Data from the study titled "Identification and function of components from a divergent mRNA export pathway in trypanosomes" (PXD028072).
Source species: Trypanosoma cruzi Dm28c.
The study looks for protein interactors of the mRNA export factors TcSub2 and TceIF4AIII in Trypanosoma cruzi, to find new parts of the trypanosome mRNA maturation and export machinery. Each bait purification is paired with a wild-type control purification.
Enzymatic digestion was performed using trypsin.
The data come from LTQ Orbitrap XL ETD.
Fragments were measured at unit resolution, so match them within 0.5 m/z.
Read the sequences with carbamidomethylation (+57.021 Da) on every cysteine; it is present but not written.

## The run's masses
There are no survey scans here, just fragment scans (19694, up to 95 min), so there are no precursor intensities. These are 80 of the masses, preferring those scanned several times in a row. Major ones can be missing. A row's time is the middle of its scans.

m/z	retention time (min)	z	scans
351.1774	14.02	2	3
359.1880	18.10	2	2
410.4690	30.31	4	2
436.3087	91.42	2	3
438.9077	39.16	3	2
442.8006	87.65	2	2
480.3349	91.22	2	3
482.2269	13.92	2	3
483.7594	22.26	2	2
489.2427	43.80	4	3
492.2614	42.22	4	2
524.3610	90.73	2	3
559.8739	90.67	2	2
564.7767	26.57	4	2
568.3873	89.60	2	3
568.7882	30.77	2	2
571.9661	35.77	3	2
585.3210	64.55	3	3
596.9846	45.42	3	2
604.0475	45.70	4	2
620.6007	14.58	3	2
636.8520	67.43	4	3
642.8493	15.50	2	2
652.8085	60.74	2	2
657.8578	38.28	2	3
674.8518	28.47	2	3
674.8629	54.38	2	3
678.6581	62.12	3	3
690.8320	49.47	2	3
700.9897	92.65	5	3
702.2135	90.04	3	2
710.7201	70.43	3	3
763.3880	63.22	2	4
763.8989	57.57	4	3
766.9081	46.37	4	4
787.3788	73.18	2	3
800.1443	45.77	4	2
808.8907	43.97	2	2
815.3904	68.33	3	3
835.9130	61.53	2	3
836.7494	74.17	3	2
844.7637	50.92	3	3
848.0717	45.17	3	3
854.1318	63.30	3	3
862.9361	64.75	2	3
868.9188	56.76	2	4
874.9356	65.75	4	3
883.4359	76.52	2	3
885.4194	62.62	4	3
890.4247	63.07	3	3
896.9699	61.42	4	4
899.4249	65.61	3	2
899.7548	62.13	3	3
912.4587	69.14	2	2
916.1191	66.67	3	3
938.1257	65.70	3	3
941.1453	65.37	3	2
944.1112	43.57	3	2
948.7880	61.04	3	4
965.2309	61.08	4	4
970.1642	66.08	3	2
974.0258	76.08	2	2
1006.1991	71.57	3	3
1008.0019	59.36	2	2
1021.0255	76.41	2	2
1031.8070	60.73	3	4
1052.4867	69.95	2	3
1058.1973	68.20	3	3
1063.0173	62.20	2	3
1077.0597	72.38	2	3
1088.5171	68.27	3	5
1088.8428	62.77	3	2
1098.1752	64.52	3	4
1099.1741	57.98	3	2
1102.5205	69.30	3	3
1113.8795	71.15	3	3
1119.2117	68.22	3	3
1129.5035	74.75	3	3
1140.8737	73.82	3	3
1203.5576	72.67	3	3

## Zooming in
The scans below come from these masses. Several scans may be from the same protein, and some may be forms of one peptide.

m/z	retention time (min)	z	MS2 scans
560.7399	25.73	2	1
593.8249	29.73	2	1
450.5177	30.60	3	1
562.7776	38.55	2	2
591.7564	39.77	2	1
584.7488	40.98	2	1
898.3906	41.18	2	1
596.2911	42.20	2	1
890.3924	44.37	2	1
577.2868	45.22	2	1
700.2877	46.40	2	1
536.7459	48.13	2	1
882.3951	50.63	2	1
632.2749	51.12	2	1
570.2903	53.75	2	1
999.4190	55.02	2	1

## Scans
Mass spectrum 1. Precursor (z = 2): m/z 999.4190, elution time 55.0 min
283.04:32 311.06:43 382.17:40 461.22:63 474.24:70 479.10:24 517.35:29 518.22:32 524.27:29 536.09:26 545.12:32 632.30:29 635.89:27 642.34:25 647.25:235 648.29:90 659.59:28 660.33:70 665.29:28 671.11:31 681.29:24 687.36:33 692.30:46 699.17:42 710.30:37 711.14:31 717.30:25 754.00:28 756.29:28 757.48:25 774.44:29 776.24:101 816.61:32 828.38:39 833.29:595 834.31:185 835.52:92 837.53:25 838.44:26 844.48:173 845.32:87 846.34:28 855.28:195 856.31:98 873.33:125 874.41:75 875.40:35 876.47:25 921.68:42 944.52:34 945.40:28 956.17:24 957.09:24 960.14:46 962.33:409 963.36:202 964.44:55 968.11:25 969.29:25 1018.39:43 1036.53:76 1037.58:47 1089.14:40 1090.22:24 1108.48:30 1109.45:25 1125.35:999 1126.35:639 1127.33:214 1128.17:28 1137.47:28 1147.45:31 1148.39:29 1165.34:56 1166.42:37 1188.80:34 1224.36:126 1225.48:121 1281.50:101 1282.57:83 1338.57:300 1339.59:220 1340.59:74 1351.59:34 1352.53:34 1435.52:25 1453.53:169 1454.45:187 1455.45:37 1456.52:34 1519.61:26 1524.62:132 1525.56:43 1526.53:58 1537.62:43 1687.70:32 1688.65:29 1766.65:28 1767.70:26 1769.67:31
Identified fragments: 461.22 (y4), 647.25 (y5), 776.24 (y6), 833.29 (y7), 962.33 (y8), 1125.35 (y9), 1224.36 (y10), 1281.50 (y11), 1338.57 (y12), 1453.53 (y13), 1524.62 (y14), 1687.70 (y15), 844.48 (y15²⁺), 311.06 (b2), 474.24 (b3), 545.12 (b4), 660.33 (b5), 717.30 (b6), 873.33 (b8), 1036.53 (b9), 1165.34 (b10), 1351.59 (b12), 1537.62 (b13), 1766.65 (b15), 1435.52 (y13-H2O), 642.34 (b5-H2O), 699.17 (b6-H2O), 756.29 (b7-H2O), 855.28 (b8-H2O), 1018.39 (b9-H2O), 1147.45 (b10-H2O), 1519.61 (b13-H2O), 283.04 (a2), 1137.47 (a10), 648.29 (y5+i), 834.31 (y7+i), 856.31 (b8-H2O+i), 874.41 (b8+i), 963.36 (y8+i), 1037.58 (b9+i), 1126.35 (y9+i), 1166.42 (b10+i), 1225.48 (y10+i), 1282.57 (y11+i), 1339.59 (y12+i), 1352.53 (b12+i), 1454.45 (y13+i), 1525.56 (y14+i), 1688.65 (y15+i), 1767.70 (b15+i)
Call: YFYADGGVYEGEWNDGR (99%)
Source protein: MORN repeat-containing protein 1 (C3747_104g109, A0A2V2WEZ8)

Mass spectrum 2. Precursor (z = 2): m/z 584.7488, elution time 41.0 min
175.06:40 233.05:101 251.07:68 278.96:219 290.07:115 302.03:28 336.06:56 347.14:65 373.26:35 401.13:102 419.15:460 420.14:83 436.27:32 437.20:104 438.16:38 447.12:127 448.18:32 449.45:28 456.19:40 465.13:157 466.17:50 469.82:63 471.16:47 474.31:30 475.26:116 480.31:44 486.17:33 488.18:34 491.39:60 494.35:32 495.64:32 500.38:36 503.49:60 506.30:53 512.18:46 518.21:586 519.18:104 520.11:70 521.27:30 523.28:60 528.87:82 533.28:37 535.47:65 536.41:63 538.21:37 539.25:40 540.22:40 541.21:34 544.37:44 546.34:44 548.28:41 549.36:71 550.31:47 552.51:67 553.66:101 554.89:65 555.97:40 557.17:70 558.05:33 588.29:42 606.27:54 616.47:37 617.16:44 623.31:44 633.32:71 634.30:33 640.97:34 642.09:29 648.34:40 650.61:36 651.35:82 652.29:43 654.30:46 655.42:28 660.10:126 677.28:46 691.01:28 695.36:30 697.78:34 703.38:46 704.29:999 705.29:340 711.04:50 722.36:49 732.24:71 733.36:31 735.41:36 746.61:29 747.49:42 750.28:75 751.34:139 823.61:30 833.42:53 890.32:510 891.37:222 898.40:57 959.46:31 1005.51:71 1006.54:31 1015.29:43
Identified fragments: 175.06 (y1), 290.07 (y2), 419.15 (y3), 518.21 (y4), 704.29 (y5), 833.42 (y6), 890.32 (y7), 278.96 (b2), 336.06 (b3), 465.13 (b4), 651.35 (b5), 750.28 (b6), 401.13 (y3-H2O), 447.12 (b4-H2O), 732.24 (b6-H2O), 251.07 (a2), 420.14 (y3+i), 448.18 (b4-H2O+i), 466.17 (b4+i), 519.18 (y4+i), 652.29 (b5+i), 705.29 (y5+i), 733.36 (b6-H2O+i), 891.37 (y7+i)
Call: YDGEWVEDR (99%)
Source protein: MORN repeat-containing protein 1 (C3747_104g109, A0A2V2WEZ8)

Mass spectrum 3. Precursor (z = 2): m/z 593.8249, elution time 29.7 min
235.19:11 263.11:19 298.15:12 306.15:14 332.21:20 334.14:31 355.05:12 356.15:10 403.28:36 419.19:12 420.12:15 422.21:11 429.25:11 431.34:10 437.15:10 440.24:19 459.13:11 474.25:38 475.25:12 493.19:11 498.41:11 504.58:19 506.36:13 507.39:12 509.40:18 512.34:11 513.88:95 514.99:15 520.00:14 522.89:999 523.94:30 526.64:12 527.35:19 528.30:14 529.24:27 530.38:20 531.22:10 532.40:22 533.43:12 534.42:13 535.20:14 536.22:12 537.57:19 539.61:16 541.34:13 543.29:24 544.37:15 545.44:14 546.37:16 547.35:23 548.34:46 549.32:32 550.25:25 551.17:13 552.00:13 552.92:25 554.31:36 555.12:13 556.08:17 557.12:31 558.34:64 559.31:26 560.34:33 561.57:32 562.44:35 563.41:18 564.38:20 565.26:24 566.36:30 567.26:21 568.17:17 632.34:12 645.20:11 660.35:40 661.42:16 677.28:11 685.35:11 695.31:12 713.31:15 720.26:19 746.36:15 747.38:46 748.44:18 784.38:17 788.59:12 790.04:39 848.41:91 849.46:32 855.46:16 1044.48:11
Identified fragments: 403.28 (y4), 474.25 (y5), 660.35 (y7), 747.38 (y8), 848.41 (y9), 522.89 (y11²⁺), 558.34 (y12²⁺), 513.88 (y11-H2O²⁺), 475.25 (y5+i), 661.42 (y7+i), 748.44 (y8+i), 849.46 (y9+i)
Call: AAPVTSSVAANAK (99%)
Source protein: Monooxygenase (TCDM_03990, V5DIX1)

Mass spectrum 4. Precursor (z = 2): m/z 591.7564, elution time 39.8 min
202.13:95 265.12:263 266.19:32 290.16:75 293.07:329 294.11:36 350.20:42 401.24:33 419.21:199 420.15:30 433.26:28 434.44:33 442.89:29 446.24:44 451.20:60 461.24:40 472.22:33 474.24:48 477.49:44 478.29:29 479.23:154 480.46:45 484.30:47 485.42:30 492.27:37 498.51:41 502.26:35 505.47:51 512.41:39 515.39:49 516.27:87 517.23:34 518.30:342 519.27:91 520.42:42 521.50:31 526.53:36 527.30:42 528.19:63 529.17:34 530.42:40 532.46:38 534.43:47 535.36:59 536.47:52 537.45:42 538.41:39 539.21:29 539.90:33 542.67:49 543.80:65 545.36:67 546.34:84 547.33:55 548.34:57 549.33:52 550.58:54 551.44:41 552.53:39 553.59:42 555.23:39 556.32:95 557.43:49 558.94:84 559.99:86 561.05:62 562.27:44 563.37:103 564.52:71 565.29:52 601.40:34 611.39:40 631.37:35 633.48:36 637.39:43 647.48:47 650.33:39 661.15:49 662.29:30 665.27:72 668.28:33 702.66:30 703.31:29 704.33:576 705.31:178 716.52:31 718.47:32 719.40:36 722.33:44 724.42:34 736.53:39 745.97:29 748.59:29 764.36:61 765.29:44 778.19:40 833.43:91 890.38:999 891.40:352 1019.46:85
Identified fragments: 290.16 (y2), 419.21 (y3), 518.30 (y4), 704.33 (y5), 833.43 (y6), 890.38 (y7), 1019.46 (y8), 293.07 (b2), 350.20 (b3), 479.23 (b4), 665.27 (b5), 764.36 (b6), 401.24 (y3-H2O), 461.24 (b4-H2O), 265.12 (a2), 420.15 (y3+i), 519.27 (y4+i), 705.31 (y5+i), 891.40 (y7+i)
Call: YEGEWVEDR (99%)
Source protein: MORN repeat-containing protein 1 (C3747_104g109, A0A2V2WEZ8)

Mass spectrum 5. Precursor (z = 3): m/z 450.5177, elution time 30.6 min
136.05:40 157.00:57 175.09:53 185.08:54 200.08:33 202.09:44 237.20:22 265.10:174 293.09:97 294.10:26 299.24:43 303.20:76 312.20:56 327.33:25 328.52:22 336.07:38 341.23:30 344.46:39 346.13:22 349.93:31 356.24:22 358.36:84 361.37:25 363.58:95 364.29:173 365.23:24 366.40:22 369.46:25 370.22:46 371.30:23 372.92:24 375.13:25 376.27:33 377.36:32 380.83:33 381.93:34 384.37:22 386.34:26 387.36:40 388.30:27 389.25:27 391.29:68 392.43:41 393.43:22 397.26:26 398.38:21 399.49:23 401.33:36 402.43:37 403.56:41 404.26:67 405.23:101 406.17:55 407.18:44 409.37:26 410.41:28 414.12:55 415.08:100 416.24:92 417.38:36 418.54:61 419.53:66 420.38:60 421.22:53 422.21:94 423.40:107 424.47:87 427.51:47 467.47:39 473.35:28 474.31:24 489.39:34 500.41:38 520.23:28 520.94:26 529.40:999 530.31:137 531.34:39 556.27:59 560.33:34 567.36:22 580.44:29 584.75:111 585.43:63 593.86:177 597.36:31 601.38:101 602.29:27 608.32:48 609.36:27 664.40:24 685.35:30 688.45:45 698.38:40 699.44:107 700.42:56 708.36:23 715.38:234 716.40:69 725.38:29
Identified fragments: 175.09 (y1), 312.20 (y2), 556.27 (y4), 685.35 (y5), 529.40 (y8²⁺), 593.86 (y9²⁺), 293.09 (b2), 584.75 (y9-H2O²⁺), 265.10 (a2)
Call: YEGEWEEDHR (99%)
Source protein: MORN repeat-containing protein 1 (C3747_104g109, A0A2V2WEZ8)

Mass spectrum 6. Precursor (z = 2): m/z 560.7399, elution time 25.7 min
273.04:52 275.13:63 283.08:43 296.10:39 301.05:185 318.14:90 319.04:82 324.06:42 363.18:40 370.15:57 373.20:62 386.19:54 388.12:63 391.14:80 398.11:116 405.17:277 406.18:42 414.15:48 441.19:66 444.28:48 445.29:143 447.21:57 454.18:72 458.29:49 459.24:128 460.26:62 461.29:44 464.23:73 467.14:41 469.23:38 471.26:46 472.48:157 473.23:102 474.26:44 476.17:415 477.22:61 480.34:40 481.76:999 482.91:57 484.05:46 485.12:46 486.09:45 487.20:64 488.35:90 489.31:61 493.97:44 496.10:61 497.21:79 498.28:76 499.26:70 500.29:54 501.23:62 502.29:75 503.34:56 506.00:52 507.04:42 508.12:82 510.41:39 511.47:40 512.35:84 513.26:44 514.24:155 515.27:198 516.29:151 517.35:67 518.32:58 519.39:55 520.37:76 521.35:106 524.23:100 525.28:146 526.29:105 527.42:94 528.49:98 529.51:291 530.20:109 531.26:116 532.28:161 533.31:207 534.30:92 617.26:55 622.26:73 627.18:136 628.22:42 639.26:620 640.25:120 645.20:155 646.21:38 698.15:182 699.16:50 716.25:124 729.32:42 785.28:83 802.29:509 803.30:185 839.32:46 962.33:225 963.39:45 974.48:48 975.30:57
Identified fragments: 318.14 (y3), 405.17 (y4), 476.17 (y5), 639.26 (y6), 802.29 (y7), 962.33 (y8), 481.76 (y8²⁺), 532.28 (y9²⁺), 319.04 (b3), 645.20 (b5), 716.25 (b6), 388.12 (y4-NH3), 458.29 (y5-H2O), 622.26 (y6-NH3), 301.05 (b3-H2O), 627.18 (b5-H2O), 698.15 (b6-H2O), 454.18 (a4), 785.28 (b7-H2O or y7-NH3), 406.18 (y4+i), 477.22 (y5+i), 628.22 (b5-H2O+i), 640.25 (y6+i), 646.21 (b5+i), 699.16 (b6-H2O+i), 963.39 (y8+i)
Call: GTCYYASGNK (99%)
Source protein: MORN repeat-containing protein 1 (C3747_104g109, A0A2V2WEZ8)

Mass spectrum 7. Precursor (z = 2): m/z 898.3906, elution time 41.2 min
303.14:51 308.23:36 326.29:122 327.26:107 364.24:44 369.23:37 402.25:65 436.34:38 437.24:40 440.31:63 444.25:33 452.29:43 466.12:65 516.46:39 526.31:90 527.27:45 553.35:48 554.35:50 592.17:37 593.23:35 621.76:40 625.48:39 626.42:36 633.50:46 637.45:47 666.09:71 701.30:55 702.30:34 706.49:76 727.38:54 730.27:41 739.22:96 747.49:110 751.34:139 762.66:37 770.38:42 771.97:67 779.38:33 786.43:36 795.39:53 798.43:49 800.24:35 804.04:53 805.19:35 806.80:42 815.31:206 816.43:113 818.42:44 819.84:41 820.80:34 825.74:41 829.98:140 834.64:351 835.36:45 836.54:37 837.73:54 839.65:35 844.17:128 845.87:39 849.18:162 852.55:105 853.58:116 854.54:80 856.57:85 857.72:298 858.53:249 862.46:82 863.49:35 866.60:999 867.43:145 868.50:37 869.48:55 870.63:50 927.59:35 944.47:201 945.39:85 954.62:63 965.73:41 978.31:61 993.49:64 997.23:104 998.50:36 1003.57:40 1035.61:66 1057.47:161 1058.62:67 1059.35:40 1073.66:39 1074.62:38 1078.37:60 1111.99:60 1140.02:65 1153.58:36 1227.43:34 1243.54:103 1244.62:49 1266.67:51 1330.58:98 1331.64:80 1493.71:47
Identified fragments: 369.23 (y3), 701.30 (y6), 815.31 (y7), 944.47 (y8), 1057.47 (y9), 1243.54 (y11), 1330.58 (y12), 1493.71 (y13), 747.49 (y13²⁺), 303.14 (b2), 466.12 (b3), 553.35 (b4), 739.22 (b6), 592.17 (b5-H2O), 1078.37 (b9-NH3), 816.43 (y7+i), 945.39 (y8+i), 1058.62 (y9+i), 1244.62 (y11+i), 1331.64 (y12+i)
Call: (+42.01)-M(+15.99)IYSGEIENGQM(+15.99)HGR (99%)
Source protein: MORN repeat-containing protein 1 (C3747_104g109, A0A2V2WEZ8)

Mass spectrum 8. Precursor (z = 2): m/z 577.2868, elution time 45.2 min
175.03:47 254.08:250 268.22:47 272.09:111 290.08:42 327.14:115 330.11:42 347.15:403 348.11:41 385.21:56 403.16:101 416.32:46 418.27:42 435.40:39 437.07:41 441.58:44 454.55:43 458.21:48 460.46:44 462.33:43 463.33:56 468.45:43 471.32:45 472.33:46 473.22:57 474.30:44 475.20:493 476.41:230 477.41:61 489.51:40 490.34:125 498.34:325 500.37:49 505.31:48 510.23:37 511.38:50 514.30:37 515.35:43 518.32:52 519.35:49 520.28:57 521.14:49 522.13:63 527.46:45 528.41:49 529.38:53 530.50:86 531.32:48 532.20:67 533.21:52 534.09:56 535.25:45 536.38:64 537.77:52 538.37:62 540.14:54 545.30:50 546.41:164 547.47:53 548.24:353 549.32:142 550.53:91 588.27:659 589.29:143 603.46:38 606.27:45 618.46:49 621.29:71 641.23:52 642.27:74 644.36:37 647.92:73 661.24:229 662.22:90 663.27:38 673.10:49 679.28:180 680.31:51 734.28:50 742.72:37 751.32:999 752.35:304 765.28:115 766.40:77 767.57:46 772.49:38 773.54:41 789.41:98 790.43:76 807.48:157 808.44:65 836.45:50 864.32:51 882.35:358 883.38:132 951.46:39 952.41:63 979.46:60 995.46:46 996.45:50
Identified fragments: 175.03 (y1), 290.08 (y2), 347.15 (y3), 475.20 (y4), 588.27 (y5), 751.32 (y6), 882.35 (y7), 995.46 (y8), 498.34 (y8²⁺), 272.09 (b3), 403.16 (b4), 679.28 (b6), 807.48 (b7), 979.46 (b9), 330.11 (y3-NH3), 458.21 (y4-NH3), 734.28 (y6-NH3), 254.08 (b3-H2O), 385.21 (b4-H2O), 548.24 (b5-H2O), 661.24 (b6-H2O), 789.41 (b7-H2O), 549.32 (b5-H2O+i), 589.29 (y5+i), 662.22 (b6-H2O+i), 680.31 (b6+i), 752.35 (y6+i), 808.44 (b7+i), 883.38 (y7+i)
Call: GTLMYLQGDR (99%)
Source protein: MORN repeat-containing protein 1 (C3747_104g109, A0A2V2WEZ8)

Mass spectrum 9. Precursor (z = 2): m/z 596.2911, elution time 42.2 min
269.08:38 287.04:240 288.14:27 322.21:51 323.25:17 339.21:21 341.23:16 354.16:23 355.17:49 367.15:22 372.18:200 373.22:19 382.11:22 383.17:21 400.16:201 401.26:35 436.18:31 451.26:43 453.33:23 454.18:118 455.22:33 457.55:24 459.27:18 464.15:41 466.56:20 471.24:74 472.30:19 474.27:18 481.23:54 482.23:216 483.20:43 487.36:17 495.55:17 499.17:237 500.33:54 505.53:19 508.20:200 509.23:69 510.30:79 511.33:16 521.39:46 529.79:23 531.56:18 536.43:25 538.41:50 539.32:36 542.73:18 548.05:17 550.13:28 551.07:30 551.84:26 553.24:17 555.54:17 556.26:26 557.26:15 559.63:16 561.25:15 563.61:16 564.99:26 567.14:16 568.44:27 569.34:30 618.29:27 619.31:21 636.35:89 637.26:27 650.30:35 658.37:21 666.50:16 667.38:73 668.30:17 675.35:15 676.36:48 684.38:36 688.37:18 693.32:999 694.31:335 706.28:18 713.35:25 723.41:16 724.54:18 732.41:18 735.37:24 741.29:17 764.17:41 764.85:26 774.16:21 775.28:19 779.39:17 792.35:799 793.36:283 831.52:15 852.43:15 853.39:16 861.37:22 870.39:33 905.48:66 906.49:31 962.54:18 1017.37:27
Identified fragments: 322.21 (y2), 451.26 (y3), 508.20 (y4), 636.35 (y5), 693.32 (y6), 792.35 (y7), 905.48 (y8), 287.04 (b3), 400.16 (b4), 499.17 (b5), 556.26 (b6), 684.38 (b7), 870.39 (b9), 1017.37 (b10), 618.29 (y5-H2O), 269.08 (b3-H2O), 382.11 (b4-H2O), 481.23 (b5-H2O), 482.23 (b5-NH3), 667.38 (b7-NH3), 372.18 (a4), 471.24 (a5), 713.35 (a8), 401.26 (b4+i), 483.20 (b5-NH3+i), 500.33 (b5+i), 509.23 (y4+i), 637.26 (y5+i), 668.30 (b7-NH3+i), 694.31 (y6+i), 793.36 (y7+i), 906.49 (y8+i)
Call: DGNIVGQGEFR (99%)
Source protein: MORN repeat-containing protein 1 (C3747_104g109, A0A2V2WEZ8)

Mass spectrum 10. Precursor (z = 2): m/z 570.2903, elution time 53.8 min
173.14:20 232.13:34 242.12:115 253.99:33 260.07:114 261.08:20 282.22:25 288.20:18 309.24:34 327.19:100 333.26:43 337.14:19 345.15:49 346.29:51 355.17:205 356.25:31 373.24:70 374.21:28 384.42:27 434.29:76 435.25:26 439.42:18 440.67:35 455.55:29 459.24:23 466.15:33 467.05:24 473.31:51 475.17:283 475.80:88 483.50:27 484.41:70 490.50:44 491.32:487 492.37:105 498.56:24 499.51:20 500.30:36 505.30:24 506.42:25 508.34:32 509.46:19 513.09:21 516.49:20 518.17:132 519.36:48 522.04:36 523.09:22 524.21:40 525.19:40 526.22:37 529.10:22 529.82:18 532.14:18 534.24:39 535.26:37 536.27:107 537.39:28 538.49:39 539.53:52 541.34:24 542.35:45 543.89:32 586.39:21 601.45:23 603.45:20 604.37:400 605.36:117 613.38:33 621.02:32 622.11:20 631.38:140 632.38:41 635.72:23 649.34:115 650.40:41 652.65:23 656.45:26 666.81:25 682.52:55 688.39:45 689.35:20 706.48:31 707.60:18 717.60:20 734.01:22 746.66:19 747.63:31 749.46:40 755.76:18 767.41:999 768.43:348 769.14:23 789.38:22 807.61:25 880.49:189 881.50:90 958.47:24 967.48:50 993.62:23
Identified fragments: 333.26 (y2), 434.29 (y3), 491.32 (y4), 604.37 (y5), 767.41 (y6), 880.49 (y7), 967.48 (y8), 173.14 (b2), 260.07 (b3), 373.24 (b4), 536.27 (b5), 649.34 (b6), 473.31 (y4-H2O), 586.39 (y5-H2O), 749.46 (y6-H2O), 242.12 (b3-H2O), 355.17 (b4-H2O), 518.17 (b5-H2O), 631.38 (b6-H2O), 688.39 (b7-H2O), 789.38 (b8-H2O), 232.13 (a3), 345.15 (a4), 356.25 (b4-H2O+i), 435.25 (y3+i), 492.37 (y4+i), 519.36 (b5-H2O+i), 537.39 (b5+i), 605.36 (y5+i), 632.38 (b6-H2O+i), 650.40 (b6+i), 768.43 (y6+i), 881.50 (y7+i)
Call: DGSIYIGTWK (99%)
Source protein: MORN repeat-containing protein 1 (C3747_104g109, A0A2V2WEZ8)

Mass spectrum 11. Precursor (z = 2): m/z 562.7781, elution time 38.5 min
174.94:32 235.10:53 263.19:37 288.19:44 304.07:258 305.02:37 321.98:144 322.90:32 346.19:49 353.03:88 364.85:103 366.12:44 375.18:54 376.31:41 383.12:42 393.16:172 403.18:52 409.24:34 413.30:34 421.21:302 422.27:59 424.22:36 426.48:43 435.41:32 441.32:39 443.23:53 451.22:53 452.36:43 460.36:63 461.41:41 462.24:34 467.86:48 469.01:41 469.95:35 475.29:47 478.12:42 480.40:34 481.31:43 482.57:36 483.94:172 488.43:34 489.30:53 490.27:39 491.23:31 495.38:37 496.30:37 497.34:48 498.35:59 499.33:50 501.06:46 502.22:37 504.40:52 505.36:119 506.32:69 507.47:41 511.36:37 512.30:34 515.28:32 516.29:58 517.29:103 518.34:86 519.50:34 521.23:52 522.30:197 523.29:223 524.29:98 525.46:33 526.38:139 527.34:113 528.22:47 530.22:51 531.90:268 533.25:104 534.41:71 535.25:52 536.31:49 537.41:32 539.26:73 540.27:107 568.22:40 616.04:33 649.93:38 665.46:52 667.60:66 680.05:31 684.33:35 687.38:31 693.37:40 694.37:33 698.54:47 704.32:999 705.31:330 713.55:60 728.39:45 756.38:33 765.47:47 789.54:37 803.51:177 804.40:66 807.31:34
Identified fragments: 346.19 (y3), 460.36 (y4), 704.32 (y6), 353.03 (y6²⁺), 803.51 (y7), 483.94 (y8²⁺), 321.98 (b3), 421.21 (b4), 568.22 (b5), 304.07 (b3-H2O), 403.18 (b4-H2O), 393.16 (a4), 540.27 (y5-NH3 or a5), 422.27 (b4+i), 705.31 (y6+i), 804.40 (y7+i)
Call: GTYVFPNGNR (98%)
Source protein: MORN repeat-containing protein 1 (C3747_104g109, A0A2V2WEZ8)

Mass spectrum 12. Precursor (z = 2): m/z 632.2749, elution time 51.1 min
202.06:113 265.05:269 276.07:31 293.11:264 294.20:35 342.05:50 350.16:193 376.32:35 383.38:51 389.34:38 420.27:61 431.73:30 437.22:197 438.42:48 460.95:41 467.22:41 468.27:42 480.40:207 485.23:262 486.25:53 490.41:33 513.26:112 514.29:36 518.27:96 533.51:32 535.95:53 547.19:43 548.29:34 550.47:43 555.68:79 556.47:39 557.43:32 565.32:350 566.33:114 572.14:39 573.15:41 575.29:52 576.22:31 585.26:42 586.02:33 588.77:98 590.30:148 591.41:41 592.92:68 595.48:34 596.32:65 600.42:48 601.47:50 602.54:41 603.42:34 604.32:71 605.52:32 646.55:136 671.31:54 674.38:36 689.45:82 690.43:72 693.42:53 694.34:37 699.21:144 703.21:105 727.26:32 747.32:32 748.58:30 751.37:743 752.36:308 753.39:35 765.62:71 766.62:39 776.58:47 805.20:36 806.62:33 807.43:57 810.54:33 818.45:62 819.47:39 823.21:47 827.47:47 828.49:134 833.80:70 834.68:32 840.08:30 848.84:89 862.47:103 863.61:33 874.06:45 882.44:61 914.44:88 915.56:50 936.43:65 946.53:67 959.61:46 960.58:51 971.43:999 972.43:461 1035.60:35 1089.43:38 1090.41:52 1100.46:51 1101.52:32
Identified fragments: 437.22 (y3), 565.32 (y4), 751.37 (y5), 914.44 (y6), 971.43 (y7), 1100.46 (y8), 293.11 (b2), 350.16 (b3), 513.26 (b4), 699.21 (b5), 1089.43 (b8), 265.05 (a2), 485.23 (a4), 514.29 (b4+i), 566.33 (y4+i), 752.36 (y5+i), 915.56 (y6+i), 972.43 (y7+i), 1101.52 (y8+i)
Call: YEGYWQFDR (99%)
Source protein: MORN repeat-containing protein 1 (C3747_104g109, A0A2V2WEZ8)

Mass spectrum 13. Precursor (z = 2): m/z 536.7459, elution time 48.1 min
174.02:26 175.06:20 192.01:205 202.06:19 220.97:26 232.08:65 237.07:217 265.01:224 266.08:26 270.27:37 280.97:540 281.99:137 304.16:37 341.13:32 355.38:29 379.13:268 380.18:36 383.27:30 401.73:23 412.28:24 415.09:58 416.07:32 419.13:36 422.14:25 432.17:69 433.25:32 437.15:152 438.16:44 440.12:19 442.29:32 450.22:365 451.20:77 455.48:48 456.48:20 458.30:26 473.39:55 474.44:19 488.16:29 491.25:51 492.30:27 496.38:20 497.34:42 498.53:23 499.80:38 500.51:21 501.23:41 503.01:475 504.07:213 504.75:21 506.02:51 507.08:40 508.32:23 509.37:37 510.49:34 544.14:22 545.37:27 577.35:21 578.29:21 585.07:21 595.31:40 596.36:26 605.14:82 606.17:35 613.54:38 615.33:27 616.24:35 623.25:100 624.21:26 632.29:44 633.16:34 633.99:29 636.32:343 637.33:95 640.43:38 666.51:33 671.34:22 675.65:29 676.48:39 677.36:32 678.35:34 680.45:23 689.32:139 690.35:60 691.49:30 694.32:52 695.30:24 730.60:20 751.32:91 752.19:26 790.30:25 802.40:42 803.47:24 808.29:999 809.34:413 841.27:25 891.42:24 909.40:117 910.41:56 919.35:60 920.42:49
Identified fragments: 175.06 (y1), 232.08 (y2), 379.13 (y3), 450.22 (y4), 636.32 (y5), 751.32 (y6), 808.29 (y7), 909.40 (y8), 265.01 (b2), 437.15 (b4), 623.25 (b5), 694.32 (b6), 841.27 (b7), 790.30 (y7-H2O), 891.42 (y8-H2O), 304.16 (b3-H2O), 419.13 (b4-H2O), 605.14 (b5-H2O), 237.07 (a2), 380.18 (y3+i), 438.16 (b4+i), 451.20 (y4+i), 606.17 (b5-H2O+i), 624.21 (b5+i), 637.33 (y5+i), 695.30 (b6+i), 752.19 (y6+i), 809.34 (y7+i), 910.41 (y8+i)
Call: YTGDWAFGR (99%)
Source protein: MORN repeat-containing protein 1 (C3747_104g109, A0A2V2WEZ8)

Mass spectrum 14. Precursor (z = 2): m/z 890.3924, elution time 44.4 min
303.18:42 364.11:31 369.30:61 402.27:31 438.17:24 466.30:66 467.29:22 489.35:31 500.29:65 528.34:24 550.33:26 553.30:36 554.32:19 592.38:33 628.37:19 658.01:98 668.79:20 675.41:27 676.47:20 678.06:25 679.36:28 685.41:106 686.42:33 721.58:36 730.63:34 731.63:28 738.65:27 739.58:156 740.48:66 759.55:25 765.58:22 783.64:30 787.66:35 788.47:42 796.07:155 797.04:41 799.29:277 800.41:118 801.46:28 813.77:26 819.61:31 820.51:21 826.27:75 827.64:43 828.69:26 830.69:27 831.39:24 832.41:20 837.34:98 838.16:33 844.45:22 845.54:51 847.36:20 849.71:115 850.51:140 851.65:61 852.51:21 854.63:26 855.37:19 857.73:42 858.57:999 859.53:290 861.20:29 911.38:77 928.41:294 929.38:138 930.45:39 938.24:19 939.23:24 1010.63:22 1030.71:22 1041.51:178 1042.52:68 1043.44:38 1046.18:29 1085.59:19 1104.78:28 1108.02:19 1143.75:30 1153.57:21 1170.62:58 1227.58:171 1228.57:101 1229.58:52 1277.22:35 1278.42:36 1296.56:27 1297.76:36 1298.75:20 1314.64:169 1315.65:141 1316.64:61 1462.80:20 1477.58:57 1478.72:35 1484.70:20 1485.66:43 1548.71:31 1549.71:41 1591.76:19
Against scan 7, the neutral mass is about 16.00 Da lighter. Recurring here: that scan's b2, b3, b4 and y3. Shifted by that mass: scan 7's y6 to 685.41, y7 to 799.29, y8 to 928.41, y9 to 1041.51, y11 to 1227.58.
Identified fragments: 369.30 (y3), 500.29 (y4), 628.37 (y5), 685.41 (y6), 799.29 (y7), 928.41 (y8), 1041.51 (y9), 1170.62 (y10), 1227.58 (y11), 1314.64 (y12), 658.01 (y12²⁺), 739.58 (y13²⁺), 796.07 (y14²⁺), 303.18 (b2), 466.30 (b3), 553.30 (b4), 1548.71 (b13), 911.38 (y8-NH3), 1153.57 (y10-NH3), 1296.56 (y12-H2O), 592.38 (b5-H2O), 438.17 (a3), 467.29 (b3+i), 686.42 (y6+i), 800.41 (y7+i), 929.38 (y8+i), 1042.52 (y9+i), 1228.57 (y11+i), 1315.65 (y12+i)
Call: (+42.01)-M(+15.99)IYSGEIENGQMHGR (99%)
Source protein: MORN repeat-containing protein 1 (C3747_104g109, A0A2V2WEZ8)

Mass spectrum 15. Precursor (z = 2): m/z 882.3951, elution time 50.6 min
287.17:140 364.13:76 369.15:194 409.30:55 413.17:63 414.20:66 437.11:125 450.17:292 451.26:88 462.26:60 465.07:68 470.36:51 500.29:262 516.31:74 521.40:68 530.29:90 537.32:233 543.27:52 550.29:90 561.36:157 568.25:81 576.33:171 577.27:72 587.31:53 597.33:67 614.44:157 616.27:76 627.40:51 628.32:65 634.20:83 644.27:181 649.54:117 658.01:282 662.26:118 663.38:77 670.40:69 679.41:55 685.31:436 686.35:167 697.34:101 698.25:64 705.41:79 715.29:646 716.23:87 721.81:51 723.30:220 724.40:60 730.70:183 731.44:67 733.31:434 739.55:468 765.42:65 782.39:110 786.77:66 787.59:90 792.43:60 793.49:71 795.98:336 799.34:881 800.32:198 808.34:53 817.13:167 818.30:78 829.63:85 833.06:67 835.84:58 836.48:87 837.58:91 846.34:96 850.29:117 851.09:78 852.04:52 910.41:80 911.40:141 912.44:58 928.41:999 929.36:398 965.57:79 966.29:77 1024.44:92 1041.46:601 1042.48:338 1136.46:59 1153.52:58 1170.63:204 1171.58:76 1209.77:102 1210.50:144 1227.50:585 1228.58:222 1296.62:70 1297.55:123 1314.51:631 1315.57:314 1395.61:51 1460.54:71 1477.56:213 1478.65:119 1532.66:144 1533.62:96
Relative to scan 14, this peptide measures about 15.99 Da lighter. The peaks in common include that scan's y8, y9, y10, y11, y12, y12²⁺, y13²⁺ and y14²⁺. Moved by the same mass: that scan's b2 to 287.17, b3 to 450.17, b4 to 537.32, b13 to 1532.66.
Identified fragments: 369.15 (y3), 500.29 (y4), 628.32 (y5), 685.31 (y6), 799.34 (y7), 928.41 (y8), 1041.46 (y9), 521.40 (y9²⁺), 1170.63 (y10), 1227.50 (y11), 614.44 (y11²⁺), 1314.51 (y12), 658.01 (y12²⁺), 1477.56 (y13), 739.55 (y13²⁺), 795.98 (y14²⁺), 287.17 (b2), 450.17 (b3), 537.32 (b4), 723.30 (b6), 836.48 (b7), 1136.46 (b10), 1395.61 (b12), 1532.66 (b13), 910.41 (y8-H2O), 911.40 (y8-NH3), 1024.44 (y9-NH3), 1153.52 (y10-NH3), 1210.50 (y11-NH3), 1296.62 (y12-H2O), 1297.55 (y12-NH3), 1460.54 (y13-NH3), 576.33 (b5-H2O), 705.41 (b6-H2O), 808.34 (a7), 451.26 (b3+i), 577.27 (b5-H2O+i), 686.35 (y6+i), 724.40 (b6+i), 800.32 (y7+i), 912.44 (y8-NH3+i), 929.36 (y8+i), 1042.48 (y9+i), 1171.58 (y10+i), 1228.58 (y11+i), 1315.57 (y12+i), 1478.65 (y13+i), 1533.62 (b13+i)
Call: (+42.01)-MIYSGEIENGQMHGR (99%)
Source protein: MORN repeat-containing protein 1 (C3747_104g109, A0A2V2WEZ8)

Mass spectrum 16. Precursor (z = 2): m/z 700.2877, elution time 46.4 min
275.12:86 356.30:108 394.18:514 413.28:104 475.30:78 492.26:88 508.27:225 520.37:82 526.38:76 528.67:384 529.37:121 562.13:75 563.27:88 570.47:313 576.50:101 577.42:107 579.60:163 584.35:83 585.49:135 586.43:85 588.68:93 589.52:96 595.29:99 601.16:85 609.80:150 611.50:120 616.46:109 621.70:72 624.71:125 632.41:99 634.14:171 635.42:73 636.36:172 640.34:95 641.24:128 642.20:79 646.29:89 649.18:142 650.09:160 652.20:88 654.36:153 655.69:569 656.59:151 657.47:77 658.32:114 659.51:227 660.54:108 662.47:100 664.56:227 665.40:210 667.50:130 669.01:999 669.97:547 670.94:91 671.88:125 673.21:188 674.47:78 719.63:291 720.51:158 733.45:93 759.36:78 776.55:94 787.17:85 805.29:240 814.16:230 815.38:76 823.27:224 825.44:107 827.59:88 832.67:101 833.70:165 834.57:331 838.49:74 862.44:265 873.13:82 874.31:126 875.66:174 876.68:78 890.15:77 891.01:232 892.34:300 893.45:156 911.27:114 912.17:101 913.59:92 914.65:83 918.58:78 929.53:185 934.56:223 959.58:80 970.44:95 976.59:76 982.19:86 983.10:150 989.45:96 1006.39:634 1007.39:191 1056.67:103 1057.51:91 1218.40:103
Identified fragments: 394.18 (y3), 508.27 (y4), 595.29 (y5), 823.27 (y7), 805.29 (b7), 892.34 (b8), 1006.39 (b9), 1218.40 (b11), 874.31 (b8-H2O), 893.45 (b8+i), 1007.39 (b9+i)
Call: LSESCDLSNPDY (90%)
Source protein: MORN repeat-containing protein 1 (C3747_104g109, A0A2V2WEZ8)

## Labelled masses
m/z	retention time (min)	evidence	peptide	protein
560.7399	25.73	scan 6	GTCYYASGNK	MORN repeat-containing protein 1 (A0A2V2WEZ8)
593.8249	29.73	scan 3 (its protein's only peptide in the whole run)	AAPVTSSVAANAK	Monooxygenase (V5DIX1) (rests on one peptide)
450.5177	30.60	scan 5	YEGEWEEDHR	MORN repeat-containing protein 1 (A0A2V2WEZ8)
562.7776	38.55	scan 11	GTYVFPNGNR	MORN repeat-containing protein 1 (A0A2V2WEZ8)
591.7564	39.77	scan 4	YEGEWVEDR	MORN repeat-containing protein 1 (A0A2V2WEZ8)
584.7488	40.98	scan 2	YDGEWVEDR	MORN repeat-containing protein 1 (A0A2V2WEZ8)
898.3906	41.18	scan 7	(+42.01)-M(+15.99)IYSGEIENGQM(+15.99)HGR	MORN repeat-containing protein 1 (A0A2V2WEZ8)
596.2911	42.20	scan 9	DGNIVGQGEFR	MORN repeat-containing protein 1 (A0A2V2WEZ8)
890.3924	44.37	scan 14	(+42.01)-M(+15.99)IYSGEIENGQMHGR	MORN repeat-containing protein 1 (A0A2V2WEZ8)
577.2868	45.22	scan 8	GTLMYLQGDR	MORN repeat-containing protein 1 (A0A2V2WEZ8)
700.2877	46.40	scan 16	LSESCDLSNPDY	MORN repeat-containing protein 1 (A0A2V2WEZ8)
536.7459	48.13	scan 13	YTGDWAFGR	MORN repeat-containing protein 1 (A0A2V2WEZ8)
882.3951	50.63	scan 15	(+42.01)-MIYSGEIENGQMHGR	MORN repeat-containing protein 1 (A0A2V2WEZ8)
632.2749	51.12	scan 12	YEGYWQFDR	MORN repeat-containing protein 1 (A0A2V2WEZ8)
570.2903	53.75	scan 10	DGSIYIGTWK	MORN repeat-containing protein 1 (A0A2V2WEZ8)
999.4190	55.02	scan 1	YFYADGGVYEGEWNDGR	MORN repeat-containing protein 1 (A0A2V2WEZ8)

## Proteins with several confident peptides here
- Scans 1, 2, 4, 5, 6, 7, 8, 9, 10, 11, 12, 13, 14, 15 and 16: 13 peptides of MORN repeat-containing protein 1 (C3747_104g109, A0A2V2WEZ8). These scans cover residues 1-15, 49-57, 62-80, 161-177, 182-200, 215-223, 228-237, 284-293 and 326-358 of its 358 residues.